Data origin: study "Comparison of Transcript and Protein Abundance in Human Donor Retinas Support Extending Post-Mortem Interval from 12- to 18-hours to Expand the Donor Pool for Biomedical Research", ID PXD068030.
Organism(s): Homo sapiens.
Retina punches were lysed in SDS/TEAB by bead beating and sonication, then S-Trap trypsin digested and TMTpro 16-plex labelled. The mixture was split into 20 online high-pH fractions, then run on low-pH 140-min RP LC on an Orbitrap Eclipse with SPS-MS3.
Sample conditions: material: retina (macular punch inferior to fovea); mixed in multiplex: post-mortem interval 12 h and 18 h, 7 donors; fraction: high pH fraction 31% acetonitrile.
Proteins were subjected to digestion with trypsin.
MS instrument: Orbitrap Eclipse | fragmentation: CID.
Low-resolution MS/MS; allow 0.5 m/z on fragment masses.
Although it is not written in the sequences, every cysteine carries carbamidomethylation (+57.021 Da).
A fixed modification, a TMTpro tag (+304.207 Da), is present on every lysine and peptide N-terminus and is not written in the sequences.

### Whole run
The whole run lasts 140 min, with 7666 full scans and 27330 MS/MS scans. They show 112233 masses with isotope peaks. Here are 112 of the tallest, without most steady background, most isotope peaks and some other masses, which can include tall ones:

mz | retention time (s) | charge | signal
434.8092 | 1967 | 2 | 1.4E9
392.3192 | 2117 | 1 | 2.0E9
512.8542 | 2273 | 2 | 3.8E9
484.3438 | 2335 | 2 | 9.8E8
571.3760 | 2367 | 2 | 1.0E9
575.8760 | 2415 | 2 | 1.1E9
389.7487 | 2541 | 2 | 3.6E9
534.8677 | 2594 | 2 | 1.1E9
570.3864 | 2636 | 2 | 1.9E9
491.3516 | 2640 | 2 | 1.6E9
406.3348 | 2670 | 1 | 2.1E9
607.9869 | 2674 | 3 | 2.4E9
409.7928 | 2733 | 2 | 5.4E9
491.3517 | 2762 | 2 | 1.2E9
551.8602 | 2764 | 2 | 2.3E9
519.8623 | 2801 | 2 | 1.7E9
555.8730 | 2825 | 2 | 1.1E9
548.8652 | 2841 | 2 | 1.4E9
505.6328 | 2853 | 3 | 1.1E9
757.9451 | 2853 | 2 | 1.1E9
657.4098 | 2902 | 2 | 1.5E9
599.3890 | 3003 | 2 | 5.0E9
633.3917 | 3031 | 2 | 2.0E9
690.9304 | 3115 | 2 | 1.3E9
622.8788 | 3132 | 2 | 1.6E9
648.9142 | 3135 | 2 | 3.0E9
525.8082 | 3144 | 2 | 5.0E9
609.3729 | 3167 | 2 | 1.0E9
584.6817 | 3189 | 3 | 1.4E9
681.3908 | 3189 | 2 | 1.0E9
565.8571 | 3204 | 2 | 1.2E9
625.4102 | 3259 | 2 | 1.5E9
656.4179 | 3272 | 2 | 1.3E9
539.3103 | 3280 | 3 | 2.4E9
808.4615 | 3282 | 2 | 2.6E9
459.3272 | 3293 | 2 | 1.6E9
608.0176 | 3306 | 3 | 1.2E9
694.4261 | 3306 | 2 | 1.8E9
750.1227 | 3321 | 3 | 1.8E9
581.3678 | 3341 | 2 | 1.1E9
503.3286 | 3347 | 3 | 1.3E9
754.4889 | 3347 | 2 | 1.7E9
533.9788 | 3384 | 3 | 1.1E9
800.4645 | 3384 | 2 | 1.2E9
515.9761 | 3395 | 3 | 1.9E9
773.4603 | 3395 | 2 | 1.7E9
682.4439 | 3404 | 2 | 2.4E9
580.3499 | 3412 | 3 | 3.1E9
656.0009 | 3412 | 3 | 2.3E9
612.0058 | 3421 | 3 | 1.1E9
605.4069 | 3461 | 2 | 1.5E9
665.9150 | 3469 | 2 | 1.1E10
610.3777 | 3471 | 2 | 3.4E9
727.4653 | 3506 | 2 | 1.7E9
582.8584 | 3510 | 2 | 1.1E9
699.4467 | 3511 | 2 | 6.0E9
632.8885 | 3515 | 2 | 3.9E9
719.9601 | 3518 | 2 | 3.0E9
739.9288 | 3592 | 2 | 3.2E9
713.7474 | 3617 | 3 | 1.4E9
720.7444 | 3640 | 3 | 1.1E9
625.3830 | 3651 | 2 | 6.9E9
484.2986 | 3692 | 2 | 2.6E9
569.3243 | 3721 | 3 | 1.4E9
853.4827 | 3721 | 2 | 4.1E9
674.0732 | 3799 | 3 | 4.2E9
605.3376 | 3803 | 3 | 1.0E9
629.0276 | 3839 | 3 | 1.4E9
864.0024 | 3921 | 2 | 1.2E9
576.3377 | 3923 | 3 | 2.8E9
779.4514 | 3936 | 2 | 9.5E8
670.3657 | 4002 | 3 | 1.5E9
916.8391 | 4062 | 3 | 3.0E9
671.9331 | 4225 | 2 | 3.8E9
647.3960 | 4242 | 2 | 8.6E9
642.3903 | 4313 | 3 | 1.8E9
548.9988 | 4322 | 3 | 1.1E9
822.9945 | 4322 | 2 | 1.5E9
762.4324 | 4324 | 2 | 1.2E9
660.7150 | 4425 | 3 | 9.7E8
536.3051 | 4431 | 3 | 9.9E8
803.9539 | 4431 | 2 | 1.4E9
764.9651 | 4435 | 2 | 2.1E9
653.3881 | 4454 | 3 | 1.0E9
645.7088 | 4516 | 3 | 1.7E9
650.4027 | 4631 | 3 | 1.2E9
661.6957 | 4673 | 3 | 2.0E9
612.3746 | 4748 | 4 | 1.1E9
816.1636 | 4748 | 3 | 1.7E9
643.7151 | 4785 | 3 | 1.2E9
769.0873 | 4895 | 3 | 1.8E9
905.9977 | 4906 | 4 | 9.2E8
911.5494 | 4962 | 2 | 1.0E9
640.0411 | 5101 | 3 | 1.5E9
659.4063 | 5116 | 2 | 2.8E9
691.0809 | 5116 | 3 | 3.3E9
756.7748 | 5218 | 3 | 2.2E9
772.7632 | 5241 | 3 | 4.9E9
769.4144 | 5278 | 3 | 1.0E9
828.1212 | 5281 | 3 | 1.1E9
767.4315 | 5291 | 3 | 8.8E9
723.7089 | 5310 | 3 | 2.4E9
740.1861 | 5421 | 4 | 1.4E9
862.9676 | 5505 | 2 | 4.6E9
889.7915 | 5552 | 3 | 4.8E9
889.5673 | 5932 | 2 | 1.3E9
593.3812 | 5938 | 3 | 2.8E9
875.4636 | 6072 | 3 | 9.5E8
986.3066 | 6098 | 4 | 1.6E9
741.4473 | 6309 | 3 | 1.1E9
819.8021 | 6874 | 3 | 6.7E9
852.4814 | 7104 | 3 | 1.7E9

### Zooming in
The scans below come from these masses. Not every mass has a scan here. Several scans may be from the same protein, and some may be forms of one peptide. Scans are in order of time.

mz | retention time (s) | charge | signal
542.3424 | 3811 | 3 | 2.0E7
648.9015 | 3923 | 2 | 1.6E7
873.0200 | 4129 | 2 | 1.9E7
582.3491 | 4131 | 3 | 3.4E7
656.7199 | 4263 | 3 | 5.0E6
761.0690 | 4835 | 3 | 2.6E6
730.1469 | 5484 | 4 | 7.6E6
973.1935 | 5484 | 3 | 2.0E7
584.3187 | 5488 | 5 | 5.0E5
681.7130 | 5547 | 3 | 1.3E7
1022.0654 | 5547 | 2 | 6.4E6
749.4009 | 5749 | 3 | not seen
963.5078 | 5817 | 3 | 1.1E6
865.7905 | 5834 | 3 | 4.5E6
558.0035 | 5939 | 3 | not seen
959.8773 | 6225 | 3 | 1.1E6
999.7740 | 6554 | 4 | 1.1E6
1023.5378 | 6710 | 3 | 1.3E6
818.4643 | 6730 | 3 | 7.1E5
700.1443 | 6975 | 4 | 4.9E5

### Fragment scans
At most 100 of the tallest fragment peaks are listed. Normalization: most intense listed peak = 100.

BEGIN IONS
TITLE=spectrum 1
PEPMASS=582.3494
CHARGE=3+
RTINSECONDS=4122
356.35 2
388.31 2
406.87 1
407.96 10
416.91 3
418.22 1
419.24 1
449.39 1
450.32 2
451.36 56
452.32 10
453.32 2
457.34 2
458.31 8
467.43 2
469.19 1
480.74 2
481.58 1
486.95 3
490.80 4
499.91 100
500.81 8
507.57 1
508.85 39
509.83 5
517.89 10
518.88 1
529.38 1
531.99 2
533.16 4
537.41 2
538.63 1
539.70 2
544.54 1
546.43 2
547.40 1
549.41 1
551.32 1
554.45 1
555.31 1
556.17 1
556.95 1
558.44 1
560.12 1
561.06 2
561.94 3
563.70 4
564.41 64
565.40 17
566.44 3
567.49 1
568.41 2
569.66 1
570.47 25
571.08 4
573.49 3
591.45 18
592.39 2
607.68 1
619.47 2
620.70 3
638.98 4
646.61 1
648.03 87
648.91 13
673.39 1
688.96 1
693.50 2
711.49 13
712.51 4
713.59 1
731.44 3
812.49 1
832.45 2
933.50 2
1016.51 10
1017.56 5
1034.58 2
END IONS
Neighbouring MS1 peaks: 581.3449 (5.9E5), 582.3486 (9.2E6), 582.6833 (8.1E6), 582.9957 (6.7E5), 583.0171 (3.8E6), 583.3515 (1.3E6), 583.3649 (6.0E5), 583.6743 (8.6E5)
Best match: LDPTTTTFLK
Confidence: secure, 99%
From: Protein NDRG4 (NDRG4, Q9ULP0)
Fragment matches: b5-H2O^2+ (407.96); b5^2+ (416.91); y1 (451.36); y1 isotope (452.32); b6-H2O^2+ (458.31); b7-H2O^2+ (508.85); b7^2+ (517.89); b2 (533.16); y2 (564.41); y2 isotope (565.40); b8^2+ (591.45); b9-H2O^2+ (638.98); b9^2+ (648.03); y3 (711.49); y3 isotope (712.51); b4 (731.44); b7-H2O (1016.51); b7-H2O isotope (1017.56); b7 (1034.58)

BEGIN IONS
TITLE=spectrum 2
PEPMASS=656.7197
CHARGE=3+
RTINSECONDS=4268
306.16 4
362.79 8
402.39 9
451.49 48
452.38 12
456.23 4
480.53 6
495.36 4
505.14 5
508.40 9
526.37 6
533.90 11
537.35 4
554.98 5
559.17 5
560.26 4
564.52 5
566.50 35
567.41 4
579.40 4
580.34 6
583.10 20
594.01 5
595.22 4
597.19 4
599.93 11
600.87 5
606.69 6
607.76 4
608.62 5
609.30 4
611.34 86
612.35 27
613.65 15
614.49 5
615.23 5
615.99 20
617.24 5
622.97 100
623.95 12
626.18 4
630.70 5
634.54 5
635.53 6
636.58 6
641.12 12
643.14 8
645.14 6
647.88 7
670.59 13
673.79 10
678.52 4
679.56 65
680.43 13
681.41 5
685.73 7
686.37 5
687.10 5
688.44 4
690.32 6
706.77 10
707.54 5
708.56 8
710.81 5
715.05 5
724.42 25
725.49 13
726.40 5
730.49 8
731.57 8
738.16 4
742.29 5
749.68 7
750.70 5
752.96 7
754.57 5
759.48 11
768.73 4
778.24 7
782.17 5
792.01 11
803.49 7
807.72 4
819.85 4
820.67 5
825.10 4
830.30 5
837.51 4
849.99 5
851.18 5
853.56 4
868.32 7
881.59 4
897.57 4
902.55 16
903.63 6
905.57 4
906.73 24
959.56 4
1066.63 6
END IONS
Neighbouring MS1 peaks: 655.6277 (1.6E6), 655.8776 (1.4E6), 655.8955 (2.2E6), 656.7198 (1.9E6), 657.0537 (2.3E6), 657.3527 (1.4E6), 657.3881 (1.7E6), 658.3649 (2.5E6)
Best match: SANILVGN(deam)GLICK
Confidence: probable, 95%
From: Tyrosine-protein kinase Fyn (FYN, P06241)
Fragment matches: y3^2+ (362.79); b5^2+ (402.39); y1 (451.49); y1 isotope (452.38); y7^2+ (533.90); b9^2+ (566.50); y2 (611.34); y2 isotope (612.35); b10^2+ (622.97); b11-H2O^2+ (670.59); b11^2+ (679.56); b4 (690.32); y3 (724.42); y3 isotope (725.49); b12^2+ (759.48); b5 (803.49); y4 (837.51); b6 (902.55); b6 isotope (903.63); b7 (959.56); y7 (1066.63)

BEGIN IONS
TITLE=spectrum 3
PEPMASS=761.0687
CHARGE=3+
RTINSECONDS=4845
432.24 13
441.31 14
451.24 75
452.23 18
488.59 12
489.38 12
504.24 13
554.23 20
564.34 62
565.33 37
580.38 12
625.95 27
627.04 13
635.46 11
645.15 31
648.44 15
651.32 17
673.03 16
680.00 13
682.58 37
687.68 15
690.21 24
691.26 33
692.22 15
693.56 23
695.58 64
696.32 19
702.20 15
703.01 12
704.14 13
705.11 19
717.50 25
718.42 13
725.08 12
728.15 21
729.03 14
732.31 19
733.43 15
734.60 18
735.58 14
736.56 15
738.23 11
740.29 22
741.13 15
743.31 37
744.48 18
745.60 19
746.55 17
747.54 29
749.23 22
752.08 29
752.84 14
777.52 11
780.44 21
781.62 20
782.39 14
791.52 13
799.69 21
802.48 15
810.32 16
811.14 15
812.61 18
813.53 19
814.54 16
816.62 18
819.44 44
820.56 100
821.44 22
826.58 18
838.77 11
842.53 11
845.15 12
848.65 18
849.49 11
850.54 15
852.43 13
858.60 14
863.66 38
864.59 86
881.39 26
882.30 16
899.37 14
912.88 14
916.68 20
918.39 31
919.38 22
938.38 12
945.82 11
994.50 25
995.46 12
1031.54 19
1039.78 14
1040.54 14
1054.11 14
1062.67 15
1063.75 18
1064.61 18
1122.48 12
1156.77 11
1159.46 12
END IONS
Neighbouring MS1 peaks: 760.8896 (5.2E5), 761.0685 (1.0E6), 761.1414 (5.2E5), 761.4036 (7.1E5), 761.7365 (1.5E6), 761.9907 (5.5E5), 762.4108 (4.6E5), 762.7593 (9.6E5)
Best match: AQFETLQQLVQHYSER
Confidence: secure, 99%
From: Tyrosine-protein kinase Fyn (FYN, P06241)
Fragment matches: b2 (504.24); y4 (554.23); y9^2+ (580.38); b8^2+ (625.95); b3 (651.32); b9^2+ (682.58); y5 (691.26); y5 isotope (692.22); b4 (780.44); y6 (819.44); b12^2+ (864.59); b5 (881.39); b5 isotope (882.30); y7 (918.39); y7 isotope (919.38); b6 (994.50); b6 isotope (995.46); y8 (1031.54); b15^2+ (1054.11); b7 (1122.48); y9 (1159.46)

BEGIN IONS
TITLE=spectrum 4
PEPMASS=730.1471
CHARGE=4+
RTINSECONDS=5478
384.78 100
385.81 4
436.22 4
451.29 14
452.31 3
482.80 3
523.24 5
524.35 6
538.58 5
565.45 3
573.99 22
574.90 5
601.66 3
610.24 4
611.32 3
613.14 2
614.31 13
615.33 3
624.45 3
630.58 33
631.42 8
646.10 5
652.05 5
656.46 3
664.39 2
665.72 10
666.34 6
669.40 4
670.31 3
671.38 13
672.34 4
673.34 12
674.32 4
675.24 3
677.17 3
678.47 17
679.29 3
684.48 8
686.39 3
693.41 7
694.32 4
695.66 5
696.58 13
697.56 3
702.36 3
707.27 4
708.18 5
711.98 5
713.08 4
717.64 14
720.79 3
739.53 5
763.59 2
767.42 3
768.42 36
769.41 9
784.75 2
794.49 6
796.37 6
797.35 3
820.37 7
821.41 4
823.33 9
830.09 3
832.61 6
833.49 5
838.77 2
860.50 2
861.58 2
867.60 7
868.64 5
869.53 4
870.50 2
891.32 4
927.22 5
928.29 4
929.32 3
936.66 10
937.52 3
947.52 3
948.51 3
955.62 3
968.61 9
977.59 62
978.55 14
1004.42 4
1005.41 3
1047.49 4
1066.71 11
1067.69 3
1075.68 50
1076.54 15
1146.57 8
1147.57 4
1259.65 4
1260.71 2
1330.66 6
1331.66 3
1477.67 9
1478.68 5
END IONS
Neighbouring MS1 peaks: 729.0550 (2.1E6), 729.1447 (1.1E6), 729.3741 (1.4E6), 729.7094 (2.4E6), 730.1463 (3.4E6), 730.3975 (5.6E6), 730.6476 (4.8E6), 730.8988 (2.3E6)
Best match: WLDTQVVLAM(ox)PYDTPVPGYK
Confidence: secure, 99%
From: Glycogen phosphorylase, brain form (PYGB, P11216)
Fragment matches: y4^2+ (384.78); y1 (451.29); y1 isotope (452.31); b7^2+ (573.99); y2 (614.31); y2 isotope (615.33); b8^2+ (630.58); y3 (671.38); y10^2+ (720.79); y4 (768.42); y4 isotope (769.41); y11^2+ (794.49); b4 (820.37); b4 isotope (821.41); y6-NH3 (947.52); b14-H2O^2+ (968.61); b14^2+ (977.59); b6 (1047.49); b16-H2O^2+ (1066.71); b16^2+ (1075.68); b7 (1146.57); b7 isotope (1147.57); b8 (1259.65); b8 isotope (1260.71); b9 (1330.66); b9 isotope (1331.66); b10 (1477.67); b10 isotope (1478.68)

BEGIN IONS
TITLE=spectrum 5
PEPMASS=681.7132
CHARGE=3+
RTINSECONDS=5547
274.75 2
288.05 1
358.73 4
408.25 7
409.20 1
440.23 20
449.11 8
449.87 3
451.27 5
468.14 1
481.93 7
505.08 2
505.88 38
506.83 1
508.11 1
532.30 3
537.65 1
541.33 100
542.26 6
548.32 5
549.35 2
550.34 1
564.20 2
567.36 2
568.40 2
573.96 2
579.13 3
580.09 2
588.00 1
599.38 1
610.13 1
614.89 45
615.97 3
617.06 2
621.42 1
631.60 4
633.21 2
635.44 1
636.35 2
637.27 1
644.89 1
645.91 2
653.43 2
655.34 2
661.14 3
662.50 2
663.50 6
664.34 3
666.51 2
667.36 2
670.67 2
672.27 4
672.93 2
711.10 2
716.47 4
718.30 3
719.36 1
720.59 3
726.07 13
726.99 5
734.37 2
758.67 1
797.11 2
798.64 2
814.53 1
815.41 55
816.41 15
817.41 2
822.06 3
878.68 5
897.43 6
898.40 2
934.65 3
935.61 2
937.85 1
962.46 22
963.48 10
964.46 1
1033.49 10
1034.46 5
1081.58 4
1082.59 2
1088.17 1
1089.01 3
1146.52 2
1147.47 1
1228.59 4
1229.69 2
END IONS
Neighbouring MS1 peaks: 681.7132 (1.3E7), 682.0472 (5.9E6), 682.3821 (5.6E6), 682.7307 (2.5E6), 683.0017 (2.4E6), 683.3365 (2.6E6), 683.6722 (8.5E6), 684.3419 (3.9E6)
Best match: TQVTYLAFPGEMLLR
Confidence: secure, 99%
From: Neutral amino acid transporter A (SLC1A4, P43007)
Fragment matches: y7^2+ (408.25); b5-H2O^2+ (440.23); b5^2+ (449.11); y8^2+ (481.93); b6^2+ (505.88); y4 (532.30); b7^2+ (541.33); b8^2+ (614.89); b9^2+ (663.50); b4-H2O (716.47); y6 (718.30); y6 isotope (719.36); y7 (815.41); y7 isotope (816.41); b12^2+ (822.06); b5 (897.43); b5 isotope (898.40); y8 (962.46); y8 isotope (963.48); y9 (1033.49); y9 isotope (1034.46); b7 (1081.58); b7 isotope (1082.59); y10 (1146.52); y10 isotope (1147.47); b8 (1228.59); b8 isotope (1229.69)

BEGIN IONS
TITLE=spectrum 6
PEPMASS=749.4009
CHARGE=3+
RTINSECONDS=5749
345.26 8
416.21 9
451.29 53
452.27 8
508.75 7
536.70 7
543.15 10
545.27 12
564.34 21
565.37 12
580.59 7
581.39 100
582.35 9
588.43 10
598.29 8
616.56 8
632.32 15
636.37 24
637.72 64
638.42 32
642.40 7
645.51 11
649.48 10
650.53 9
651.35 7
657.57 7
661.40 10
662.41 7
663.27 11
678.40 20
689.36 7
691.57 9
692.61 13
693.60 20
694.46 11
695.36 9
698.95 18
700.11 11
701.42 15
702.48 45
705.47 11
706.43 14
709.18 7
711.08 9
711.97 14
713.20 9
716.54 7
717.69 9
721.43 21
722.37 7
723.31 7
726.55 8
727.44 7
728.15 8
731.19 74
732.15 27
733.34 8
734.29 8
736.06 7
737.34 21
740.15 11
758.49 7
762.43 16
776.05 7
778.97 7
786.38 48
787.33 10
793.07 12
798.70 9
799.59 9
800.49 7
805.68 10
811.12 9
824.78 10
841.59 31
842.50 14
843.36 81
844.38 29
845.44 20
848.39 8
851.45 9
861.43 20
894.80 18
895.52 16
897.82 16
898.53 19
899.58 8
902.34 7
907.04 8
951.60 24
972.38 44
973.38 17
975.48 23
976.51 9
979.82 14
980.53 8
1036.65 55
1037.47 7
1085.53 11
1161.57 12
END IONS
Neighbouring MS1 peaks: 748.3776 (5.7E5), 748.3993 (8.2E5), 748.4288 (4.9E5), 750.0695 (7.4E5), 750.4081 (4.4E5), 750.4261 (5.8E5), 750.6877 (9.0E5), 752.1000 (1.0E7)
Best match: VMQVVNWLEGPGSEQLR
Confidence: secure, 99%
From: SEC14 domain and spectrin repeat-containing protein 1 (SESTD1, Q86VW0)
Fragment matches: y6^2+ (345.26); y3 (416.21); y10^2+ (543.15); y4 (545.27); b7^2+ (581.39); y5 (632.32); y11^2+ (636.37); b8^2+ (637.72); b3 (663.27); y6 (689.36); b9^2+ (702.48); b10^2+ (731.19); b4 (762.43); y7 (786.38); y7 isotope (787.33); y8 (843.36); b13^2+ (851.45); b5 (861.43); y9 (972.38); y9 isotope (973.38); b6 (975.48); b6 isotope (976.51); b16^2+ (1036.65); y10 (1085.53); b7 (1161.57)

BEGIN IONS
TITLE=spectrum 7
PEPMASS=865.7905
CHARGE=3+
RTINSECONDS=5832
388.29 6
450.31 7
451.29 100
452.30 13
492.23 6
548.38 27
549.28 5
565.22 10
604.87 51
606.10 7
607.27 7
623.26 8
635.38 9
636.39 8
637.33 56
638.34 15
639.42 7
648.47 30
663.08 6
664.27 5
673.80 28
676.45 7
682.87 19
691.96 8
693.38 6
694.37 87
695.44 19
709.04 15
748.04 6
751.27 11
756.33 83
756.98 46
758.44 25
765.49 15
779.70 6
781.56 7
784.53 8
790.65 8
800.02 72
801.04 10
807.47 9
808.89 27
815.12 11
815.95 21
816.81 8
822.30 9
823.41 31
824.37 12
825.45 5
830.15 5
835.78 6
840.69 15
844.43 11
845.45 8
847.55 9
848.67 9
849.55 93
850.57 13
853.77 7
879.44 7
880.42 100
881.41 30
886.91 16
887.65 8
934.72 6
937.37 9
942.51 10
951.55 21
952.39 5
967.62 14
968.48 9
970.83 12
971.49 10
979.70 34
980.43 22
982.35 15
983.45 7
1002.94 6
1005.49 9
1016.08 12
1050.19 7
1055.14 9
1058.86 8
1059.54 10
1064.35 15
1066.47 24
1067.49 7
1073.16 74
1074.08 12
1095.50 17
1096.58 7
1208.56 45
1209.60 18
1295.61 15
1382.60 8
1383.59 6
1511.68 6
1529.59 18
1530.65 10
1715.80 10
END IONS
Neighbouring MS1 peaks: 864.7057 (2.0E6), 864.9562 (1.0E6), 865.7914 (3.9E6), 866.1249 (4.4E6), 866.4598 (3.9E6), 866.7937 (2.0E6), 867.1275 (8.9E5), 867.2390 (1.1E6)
Best match: TAENFDLLSSFSVGEGWK
Confidence: secure, 99%
From: R3H and coiled-coil domain-containing protein 1 (R3HCC1, Q9Y3T6)
Fragment matches: y1 (451.29); y1 isotope (452.30); b7^2+ (548.38); b8^2+ (604.87); y2 (637.33); y2 isotope (638.34); b9^2+ (648.47); y3-H2O (676.45); b10-H2O^2+ (682.87); b10^2+ (691.96); y3 (694.37); y3 isotope (695.44); y11^2+ (751.27); b11-H2O^2+ (756.33); b11^2+ (765.49); b12-H2O^2+ (800.02); y12^2+ (807.47); b12^2+ (808.89); y4 (823.41); y4 isotope (824.37); b13-H2O^2+ (849.55); y5 (880.42); y5 isotope (881.41); b14^2+ (886.91); b15-H2O^2+ (942.51); b15^2+ (951.55); b16^2+ (980.43); b6 (982.35); b6 isotope (983.45); y7 (1066.47); b17^2+ (1073.16); b7 or y17^2+ (1095.50); b8 (1208.56); b8 isotope (1209.60); b9 (1295.61); b10 (1382.60); b10 isotope (1383.59); b11-H2O (1511.68); b11 (1529.59); b11 isotope (1530.65); b13 (1715.80)

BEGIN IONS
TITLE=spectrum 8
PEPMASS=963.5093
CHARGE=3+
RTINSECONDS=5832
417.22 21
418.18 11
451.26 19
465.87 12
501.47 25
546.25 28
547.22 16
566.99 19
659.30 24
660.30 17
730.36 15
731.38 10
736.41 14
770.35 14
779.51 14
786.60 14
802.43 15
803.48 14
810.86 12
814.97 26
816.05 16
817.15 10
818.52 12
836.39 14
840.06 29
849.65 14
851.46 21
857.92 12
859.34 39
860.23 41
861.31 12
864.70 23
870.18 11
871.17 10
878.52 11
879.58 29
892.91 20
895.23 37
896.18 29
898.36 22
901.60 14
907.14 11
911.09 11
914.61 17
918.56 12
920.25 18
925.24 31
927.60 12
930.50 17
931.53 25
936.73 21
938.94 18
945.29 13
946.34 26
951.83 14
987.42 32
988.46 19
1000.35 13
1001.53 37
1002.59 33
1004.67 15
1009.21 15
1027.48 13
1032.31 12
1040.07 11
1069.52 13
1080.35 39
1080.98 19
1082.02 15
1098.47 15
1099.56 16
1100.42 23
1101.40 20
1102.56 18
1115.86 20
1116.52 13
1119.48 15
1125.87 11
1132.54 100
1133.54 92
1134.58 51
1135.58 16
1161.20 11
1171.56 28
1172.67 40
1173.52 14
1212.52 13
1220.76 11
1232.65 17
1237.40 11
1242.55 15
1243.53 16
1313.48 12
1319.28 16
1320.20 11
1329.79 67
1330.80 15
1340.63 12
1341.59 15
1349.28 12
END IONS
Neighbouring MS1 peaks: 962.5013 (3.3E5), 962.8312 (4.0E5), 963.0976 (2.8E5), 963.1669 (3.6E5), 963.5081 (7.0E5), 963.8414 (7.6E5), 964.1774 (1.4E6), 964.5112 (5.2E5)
Best match: PSSLLGAAMPASTSAAALQEALENAGR
Confidence: secure, 99%
From: Nuclear pore complex protein Nup155 (NUP155, O75694)
Fragment matches: y4 (417.22); y5 (546.25); y6 (659.30); y7 (730.36); b5 (802.43); y8 (859.34); b17^2+ (895.23); b7 (930.50); y9 (987.42); y9 isotope (988.46); b8 (1001.53); b20^2+ (1080.35); y10 or y23^2+ (1100.42); b9 (1132.54); y11 (1171.56); y12 (1242.55)

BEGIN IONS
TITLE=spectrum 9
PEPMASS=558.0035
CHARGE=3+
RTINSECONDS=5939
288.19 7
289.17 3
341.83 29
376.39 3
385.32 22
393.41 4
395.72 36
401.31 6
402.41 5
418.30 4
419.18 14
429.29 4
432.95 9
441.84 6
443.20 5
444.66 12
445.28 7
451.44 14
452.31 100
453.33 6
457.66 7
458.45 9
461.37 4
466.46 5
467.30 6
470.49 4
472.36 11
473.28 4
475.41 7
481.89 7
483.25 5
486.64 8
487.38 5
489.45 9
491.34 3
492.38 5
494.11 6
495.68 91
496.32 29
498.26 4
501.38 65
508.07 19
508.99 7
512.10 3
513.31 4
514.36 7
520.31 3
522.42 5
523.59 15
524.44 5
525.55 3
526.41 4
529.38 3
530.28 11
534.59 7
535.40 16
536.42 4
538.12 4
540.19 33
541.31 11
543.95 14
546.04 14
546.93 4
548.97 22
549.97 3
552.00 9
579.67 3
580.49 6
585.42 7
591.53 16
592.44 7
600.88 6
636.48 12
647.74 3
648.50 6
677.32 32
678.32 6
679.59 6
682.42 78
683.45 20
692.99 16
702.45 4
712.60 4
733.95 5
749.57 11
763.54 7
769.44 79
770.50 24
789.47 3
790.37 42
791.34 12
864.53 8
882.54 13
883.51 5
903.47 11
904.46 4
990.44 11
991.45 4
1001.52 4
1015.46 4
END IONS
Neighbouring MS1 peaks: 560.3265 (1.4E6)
Best match: DAADLLSPLALLR
Confidence: secure, 99%
From: Major facilitator superfamily domain-containing protein 10 (MFSD10, Q14728)
Fragment matches: y2 (288.19); y6^2+ (341.83); y7^2+ (385.32); b5^2+ (395.72); y3 (401.31); y8-H2O^2+ (432.95); b6^2+ (452.31); y4 (472.36); y9-H2O^2+ (489.45); b2 (491.34); b7^2+ (495.68); y9^2+ (498.26); b8-H2O^2+ (535.40); precursor-H2O^3+ (552.00); y5 (585.42); y11^2+ (591.53); b10^2+ (636.48); b4 (677.32); b4 isotope (678.32); y6 (682.42); y6 isotope (683.45); b11^2+ (692.99); b12^2+ (749.57); y7 (769.44); y7 isotope (770.50); b5 (790.37); b5 isotope (791.34); y8-H2O (864.53); y8 (882.54); y8 isotope (883.51); b6 (903.47); b6 isotope (904.46); b7 (990.44); b7 isotope (991.45)

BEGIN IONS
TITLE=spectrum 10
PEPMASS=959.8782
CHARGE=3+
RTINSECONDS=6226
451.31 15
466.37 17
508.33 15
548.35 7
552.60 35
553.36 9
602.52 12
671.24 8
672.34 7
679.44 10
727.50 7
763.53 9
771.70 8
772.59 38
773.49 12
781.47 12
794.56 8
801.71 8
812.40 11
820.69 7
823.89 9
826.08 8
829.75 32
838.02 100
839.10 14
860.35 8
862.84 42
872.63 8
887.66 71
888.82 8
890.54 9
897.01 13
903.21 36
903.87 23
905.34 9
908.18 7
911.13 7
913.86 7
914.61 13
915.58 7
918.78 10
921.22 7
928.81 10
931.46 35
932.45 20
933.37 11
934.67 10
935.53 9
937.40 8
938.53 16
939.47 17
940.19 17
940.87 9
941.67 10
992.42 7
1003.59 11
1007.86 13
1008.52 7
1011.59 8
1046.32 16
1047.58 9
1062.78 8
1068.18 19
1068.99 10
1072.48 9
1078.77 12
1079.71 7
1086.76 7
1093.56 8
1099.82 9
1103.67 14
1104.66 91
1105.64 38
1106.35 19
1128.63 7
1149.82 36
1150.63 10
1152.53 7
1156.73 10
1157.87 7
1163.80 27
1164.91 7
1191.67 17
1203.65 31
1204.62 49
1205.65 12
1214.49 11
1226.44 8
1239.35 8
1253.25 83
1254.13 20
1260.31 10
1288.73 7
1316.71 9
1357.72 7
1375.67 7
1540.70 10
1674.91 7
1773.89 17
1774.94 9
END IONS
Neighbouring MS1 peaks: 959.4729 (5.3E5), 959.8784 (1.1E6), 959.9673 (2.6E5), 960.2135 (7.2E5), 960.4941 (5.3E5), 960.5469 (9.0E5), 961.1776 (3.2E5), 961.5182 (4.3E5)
Best match: VVSLNGELGDSWIVPLDNLTK
Confidence: probable, 90%
From: Podocalyxin (PODXL, O00592)
Fragment matches: y1 (451.31); y8^2+ (602.52); b11-H2O^2+ (679.44); b12-H2O^2+ (772.59); b12^2+ (781.47); b13^2+ (838.02); y13-H2O^2+ (872.63); b14^2+ (887.66); y14^2+ (938.53); b7 (1003.59); y7-H2O (1086.76); y7 (1104.66); y7 isotope (1105.64); b19^2+ (1163.80); y8 (1203.65); b20^2+ (1214.49); b10 (1288.73); y9 (1316.71); b11-H2O (1357.72); b11 (1375.67); b13 (1674.91); b14 (1773.89); b14 isotope (1774.94)

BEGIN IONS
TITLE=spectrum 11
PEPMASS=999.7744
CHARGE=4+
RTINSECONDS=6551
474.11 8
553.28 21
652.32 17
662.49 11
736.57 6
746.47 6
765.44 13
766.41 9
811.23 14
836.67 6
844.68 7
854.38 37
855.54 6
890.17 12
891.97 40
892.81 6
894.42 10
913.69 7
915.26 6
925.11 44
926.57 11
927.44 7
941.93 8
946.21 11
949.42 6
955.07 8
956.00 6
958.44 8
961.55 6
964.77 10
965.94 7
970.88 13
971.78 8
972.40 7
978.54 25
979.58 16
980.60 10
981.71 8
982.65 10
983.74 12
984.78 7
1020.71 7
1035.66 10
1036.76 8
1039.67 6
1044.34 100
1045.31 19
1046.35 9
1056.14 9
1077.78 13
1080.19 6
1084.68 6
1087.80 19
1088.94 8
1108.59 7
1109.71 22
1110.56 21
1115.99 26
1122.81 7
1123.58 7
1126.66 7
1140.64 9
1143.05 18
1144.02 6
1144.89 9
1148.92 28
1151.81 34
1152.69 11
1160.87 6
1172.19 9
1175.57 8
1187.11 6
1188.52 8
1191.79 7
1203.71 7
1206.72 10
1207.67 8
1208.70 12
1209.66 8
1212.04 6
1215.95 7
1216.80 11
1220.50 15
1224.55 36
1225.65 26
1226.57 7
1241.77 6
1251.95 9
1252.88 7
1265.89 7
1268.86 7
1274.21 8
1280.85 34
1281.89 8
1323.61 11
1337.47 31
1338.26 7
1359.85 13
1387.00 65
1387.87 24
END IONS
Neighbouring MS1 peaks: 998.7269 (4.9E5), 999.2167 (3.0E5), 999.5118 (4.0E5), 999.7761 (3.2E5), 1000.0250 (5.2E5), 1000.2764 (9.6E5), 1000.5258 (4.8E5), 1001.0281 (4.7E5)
Best match: LSGLTSTLPDTVLSHLFSQEELVNN(deam)TELVQSYR
Confidence: uncertain, 50%
Lower-ranked matches: LSGLTSTLPDTVLSHLFSQEELVN(deam)NTELVQSYR, uncertain, 45%
These differ only in where the modification sits.
From: Protein NDRG4 (NDRG4, Q9ULP0)
Fragment matches, assuming the first: y4 (553.28); y5 (652.32); y11^2+ (662.49); y6 (765.44); y7 (894.42); b16^2+ (970.88); y8-NH3 (978.54); y8-NH3 isotope (979.58); b17^2+ (1044.34); b8 (1077.78); b18^2+ (1087.80); y9 (1110.56); b19^2+ (1151.81); y10 (1224.55); y10 isotope (1225.65); b21^2+ (1280.85); y11 (1323.61); b22^2+ (1337.47); b23^2+ (1387.00)

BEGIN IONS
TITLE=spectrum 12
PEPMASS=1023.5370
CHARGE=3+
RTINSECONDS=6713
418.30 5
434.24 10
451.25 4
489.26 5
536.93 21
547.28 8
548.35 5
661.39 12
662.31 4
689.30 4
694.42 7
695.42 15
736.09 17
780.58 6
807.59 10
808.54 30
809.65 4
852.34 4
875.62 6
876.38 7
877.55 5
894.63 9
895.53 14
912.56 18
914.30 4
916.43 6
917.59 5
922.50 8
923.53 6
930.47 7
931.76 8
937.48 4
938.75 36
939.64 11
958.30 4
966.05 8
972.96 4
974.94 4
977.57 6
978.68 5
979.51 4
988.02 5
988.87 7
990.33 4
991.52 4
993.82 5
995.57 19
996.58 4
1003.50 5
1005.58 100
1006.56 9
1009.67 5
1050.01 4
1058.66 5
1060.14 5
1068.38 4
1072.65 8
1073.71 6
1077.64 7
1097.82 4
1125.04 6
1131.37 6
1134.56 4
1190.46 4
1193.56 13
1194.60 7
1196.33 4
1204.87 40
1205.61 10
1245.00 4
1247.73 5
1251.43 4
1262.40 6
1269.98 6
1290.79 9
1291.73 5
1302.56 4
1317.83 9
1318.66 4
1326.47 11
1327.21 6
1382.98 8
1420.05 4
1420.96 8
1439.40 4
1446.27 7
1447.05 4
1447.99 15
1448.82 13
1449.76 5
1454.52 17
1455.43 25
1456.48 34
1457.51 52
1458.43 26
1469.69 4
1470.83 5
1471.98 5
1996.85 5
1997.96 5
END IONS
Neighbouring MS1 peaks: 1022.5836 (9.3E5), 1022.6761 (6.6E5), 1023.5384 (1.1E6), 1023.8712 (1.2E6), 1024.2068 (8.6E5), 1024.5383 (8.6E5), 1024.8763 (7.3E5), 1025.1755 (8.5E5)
Best match: LQDFNVGDYIEAVLDRNLAENISR
Confidence: secure, 99%
From: Glycogen phosphorylase, brain form (PYGB, P11216)
Fragment matches: b1 (418.30); y4 (489.26); y9^2+ (536.93); b3 (661.39); b3 isotope (662.31); y6 (689.30); y13^2+ (736.09); b4 (808.54); b4 isotope (809.65); a5 (894.63); y8 (916.43); b5 (922.50); b5 isotope (923.53); y16^2+ (938.75); b6-H2O (1003.50); y9 (1072.65); y9 isotope (1073.71); y20^2+ (1131.37); b8 (1193.56); b8 isotope (1194.60); y21^2+ (1204.87); y22^2+ (1262.40); b20^2+ (1290.79); y23^2+ (1326.47); b23^2+ (1447.99); b10 (1469.69); y13 (1470.83); y13 isotope (1471.98)

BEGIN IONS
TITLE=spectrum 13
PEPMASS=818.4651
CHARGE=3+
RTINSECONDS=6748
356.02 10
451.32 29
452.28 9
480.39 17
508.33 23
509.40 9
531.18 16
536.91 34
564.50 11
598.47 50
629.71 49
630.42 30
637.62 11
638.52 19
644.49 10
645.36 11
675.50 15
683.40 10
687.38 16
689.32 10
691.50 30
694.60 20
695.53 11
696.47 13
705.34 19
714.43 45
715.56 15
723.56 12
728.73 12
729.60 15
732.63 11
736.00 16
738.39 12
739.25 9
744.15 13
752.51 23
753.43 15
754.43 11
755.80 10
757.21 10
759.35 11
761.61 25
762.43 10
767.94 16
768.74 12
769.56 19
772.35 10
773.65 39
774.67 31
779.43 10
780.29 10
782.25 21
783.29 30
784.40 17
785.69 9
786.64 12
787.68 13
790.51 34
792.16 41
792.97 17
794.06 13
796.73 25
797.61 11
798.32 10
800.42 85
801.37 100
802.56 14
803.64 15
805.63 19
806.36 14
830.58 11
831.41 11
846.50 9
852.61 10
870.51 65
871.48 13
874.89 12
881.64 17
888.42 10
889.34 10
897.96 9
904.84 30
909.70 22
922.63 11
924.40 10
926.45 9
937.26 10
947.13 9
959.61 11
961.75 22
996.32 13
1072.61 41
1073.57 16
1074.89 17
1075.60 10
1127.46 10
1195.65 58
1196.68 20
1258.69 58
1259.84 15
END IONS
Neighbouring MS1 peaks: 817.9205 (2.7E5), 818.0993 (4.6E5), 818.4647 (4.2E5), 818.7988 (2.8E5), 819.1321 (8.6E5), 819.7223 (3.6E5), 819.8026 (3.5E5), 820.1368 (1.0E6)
Best match: LPSEDLLWPDIGVPIMVVR
Confidence: probable, 90%
From: Exostosin-like 3 (EXTL3, O43909)
Fragment matches: b7^2+ (536.91); y11^2+ (598.47); y12^2+ (691.50); y6 (714.43); y6 isotope (715.56); b10^2+ (736.00); b5 (846.50); y8 (870.51); y8 isotope (871.48); y16^2+ (926.45); b6 (959.61); b7 (1072.61); b7 isotope (1073.57); y11 (1195.65); y11 isotope (1196.68); b8 (1258.69); b8 isotope (1259.84)

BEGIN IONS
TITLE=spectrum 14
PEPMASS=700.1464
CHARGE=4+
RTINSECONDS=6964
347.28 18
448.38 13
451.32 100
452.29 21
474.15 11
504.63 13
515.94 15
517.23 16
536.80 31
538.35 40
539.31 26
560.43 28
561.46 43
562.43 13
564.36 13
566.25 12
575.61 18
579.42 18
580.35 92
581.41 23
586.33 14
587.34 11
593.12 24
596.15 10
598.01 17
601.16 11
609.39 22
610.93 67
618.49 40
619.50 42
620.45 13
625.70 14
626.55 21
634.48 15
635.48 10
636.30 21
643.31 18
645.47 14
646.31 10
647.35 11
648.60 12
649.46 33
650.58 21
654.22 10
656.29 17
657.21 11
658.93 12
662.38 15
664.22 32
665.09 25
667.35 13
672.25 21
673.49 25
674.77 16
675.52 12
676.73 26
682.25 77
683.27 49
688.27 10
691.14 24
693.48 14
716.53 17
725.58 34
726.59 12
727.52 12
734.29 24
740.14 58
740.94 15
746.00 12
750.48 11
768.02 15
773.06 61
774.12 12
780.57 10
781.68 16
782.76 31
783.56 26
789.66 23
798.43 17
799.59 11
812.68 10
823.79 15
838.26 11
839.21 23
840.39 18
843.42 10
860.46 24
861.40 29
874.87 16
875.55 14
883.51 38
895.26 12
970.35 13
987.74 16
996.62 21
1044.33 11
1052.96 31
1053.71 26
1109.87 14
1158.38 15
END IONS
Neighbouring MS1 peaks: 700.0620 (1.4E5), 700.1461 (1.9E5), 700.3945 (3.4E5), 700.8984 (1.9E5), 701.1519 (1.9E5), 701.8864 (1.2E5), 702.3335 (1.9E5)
Best match: AGYSDPILVQTLWQDIIEK
Confidence: secure, 99%
From: Nuclear pore complex protein Nup155 (NUP155, O75694)
Fragment matches: y1 (451.32); y1 isotope (452.29); y2 (580.35); y2 isotope (581.41); b9^2+ (610.93); y7^2+ (618.49); y3 (693.48); y9^2+ or b11^2+ (725.58); b12-H2O^2+ (773.06); y10^2+ (789.66); b5 (798.43); b5 isotope (799.59); y11^2+ (839.21); b15^2+ (996.62); b16^2+ (1052.96); b17^2+ (1109.87)

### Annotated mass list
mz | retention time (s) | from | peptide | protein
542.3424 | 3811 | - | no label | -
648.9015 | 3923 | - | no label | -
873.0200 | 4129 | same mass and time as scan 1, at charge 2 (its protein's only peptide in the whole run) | LDPTTTTFLK | NDRG4 (rests on one peptide)
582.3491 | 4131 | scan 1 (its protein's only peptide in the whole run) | LDPTTTTFLK | NDRG4 (rests on one peptide)
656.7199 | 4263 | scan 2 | SANILVGN(deam)GLICK | FYN
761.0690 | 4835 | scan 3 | AQFETLQQLVQHYSER | FYN
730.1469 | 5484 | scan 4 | WLDTQVVLAM(ox)PYDTPVPGYK | PYGB
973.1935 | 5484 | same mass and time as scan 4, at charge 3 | WLDTQVVLAM(ox)PYDTPVPGYK | PYGB
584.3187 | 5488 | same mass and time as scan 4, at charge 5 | WLDTQVVLAM(ox)PYDTPVPGYK | PYGB
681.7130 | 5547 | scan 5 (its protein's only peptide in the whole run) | TQVTYLAFPGEMLLR | SLC1A4 (rests on one peptide)
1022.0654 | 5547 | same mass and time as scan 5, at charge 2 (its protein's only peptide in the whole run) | TQVTYLAFPGEMLLR | SLC1A4 (rests on one peptide)
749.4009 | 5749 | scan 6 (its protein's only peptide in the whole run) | VMQVVNWLEGPGSEQLR | SESTD1 (rests on one peptide)
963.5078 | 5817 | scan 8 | PSSLLGAAMPASTSAAALQEALENAGR | NUP155
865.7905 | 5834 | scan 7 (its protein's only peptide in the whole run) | TAENFDLLSSFSVGEGWK | R3HCC1 (rests on one peptide)
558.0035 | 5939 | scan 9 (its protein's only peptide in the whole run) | DAADLLSPLALLR | MFSD10 (rests on one peptide)
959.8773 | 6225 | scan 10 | VVSLNGELGDSWIVPLDNLTK | PODXL
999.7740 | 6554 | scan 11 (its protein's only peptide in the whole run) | LSGLTSTLPDTVLSHLFSQEELVNN(deam)TELVQSYR (site uncertain) | NDRG4 (rests on one peptide)
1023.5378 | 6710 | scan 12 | LQDFNVGDYIEAVLDRNLAENISR | PYGB
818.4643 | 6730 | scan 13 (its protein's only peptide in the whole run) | LPSEDLLWPDIGVPIMVVR | EXTL3 (rests on one peptide)
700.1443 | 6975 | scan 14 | AGYSDPILVQTLWQDIIEK | NUP155

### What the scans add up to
- Scans 1 and 11: 2 peptides of Protein NDRG4 (NDRG4, Q9ULP0). These scans cover residues 154-186 and 250-259 of its 352 residues.
- Scans 2 and 3: 2 peptides of Tyrosine-protein kinase Fyn (FYN, P06241). These scans cover residues 219-234 and 393-405 of its 537 residues.
- Scans 4 and 12: 2 peptides of Glycogen phosphorylase, brain form (PYGB, P11216). These scans cover residues 216-235 and 255-278 of its 843 residues.
- Scans 8 and 14: 2 peptides of Nuclear pore complex protein Nup155 (NUP155, O75694). These scans cover residues 2-28 and 1209-1227 of its 1391 residues.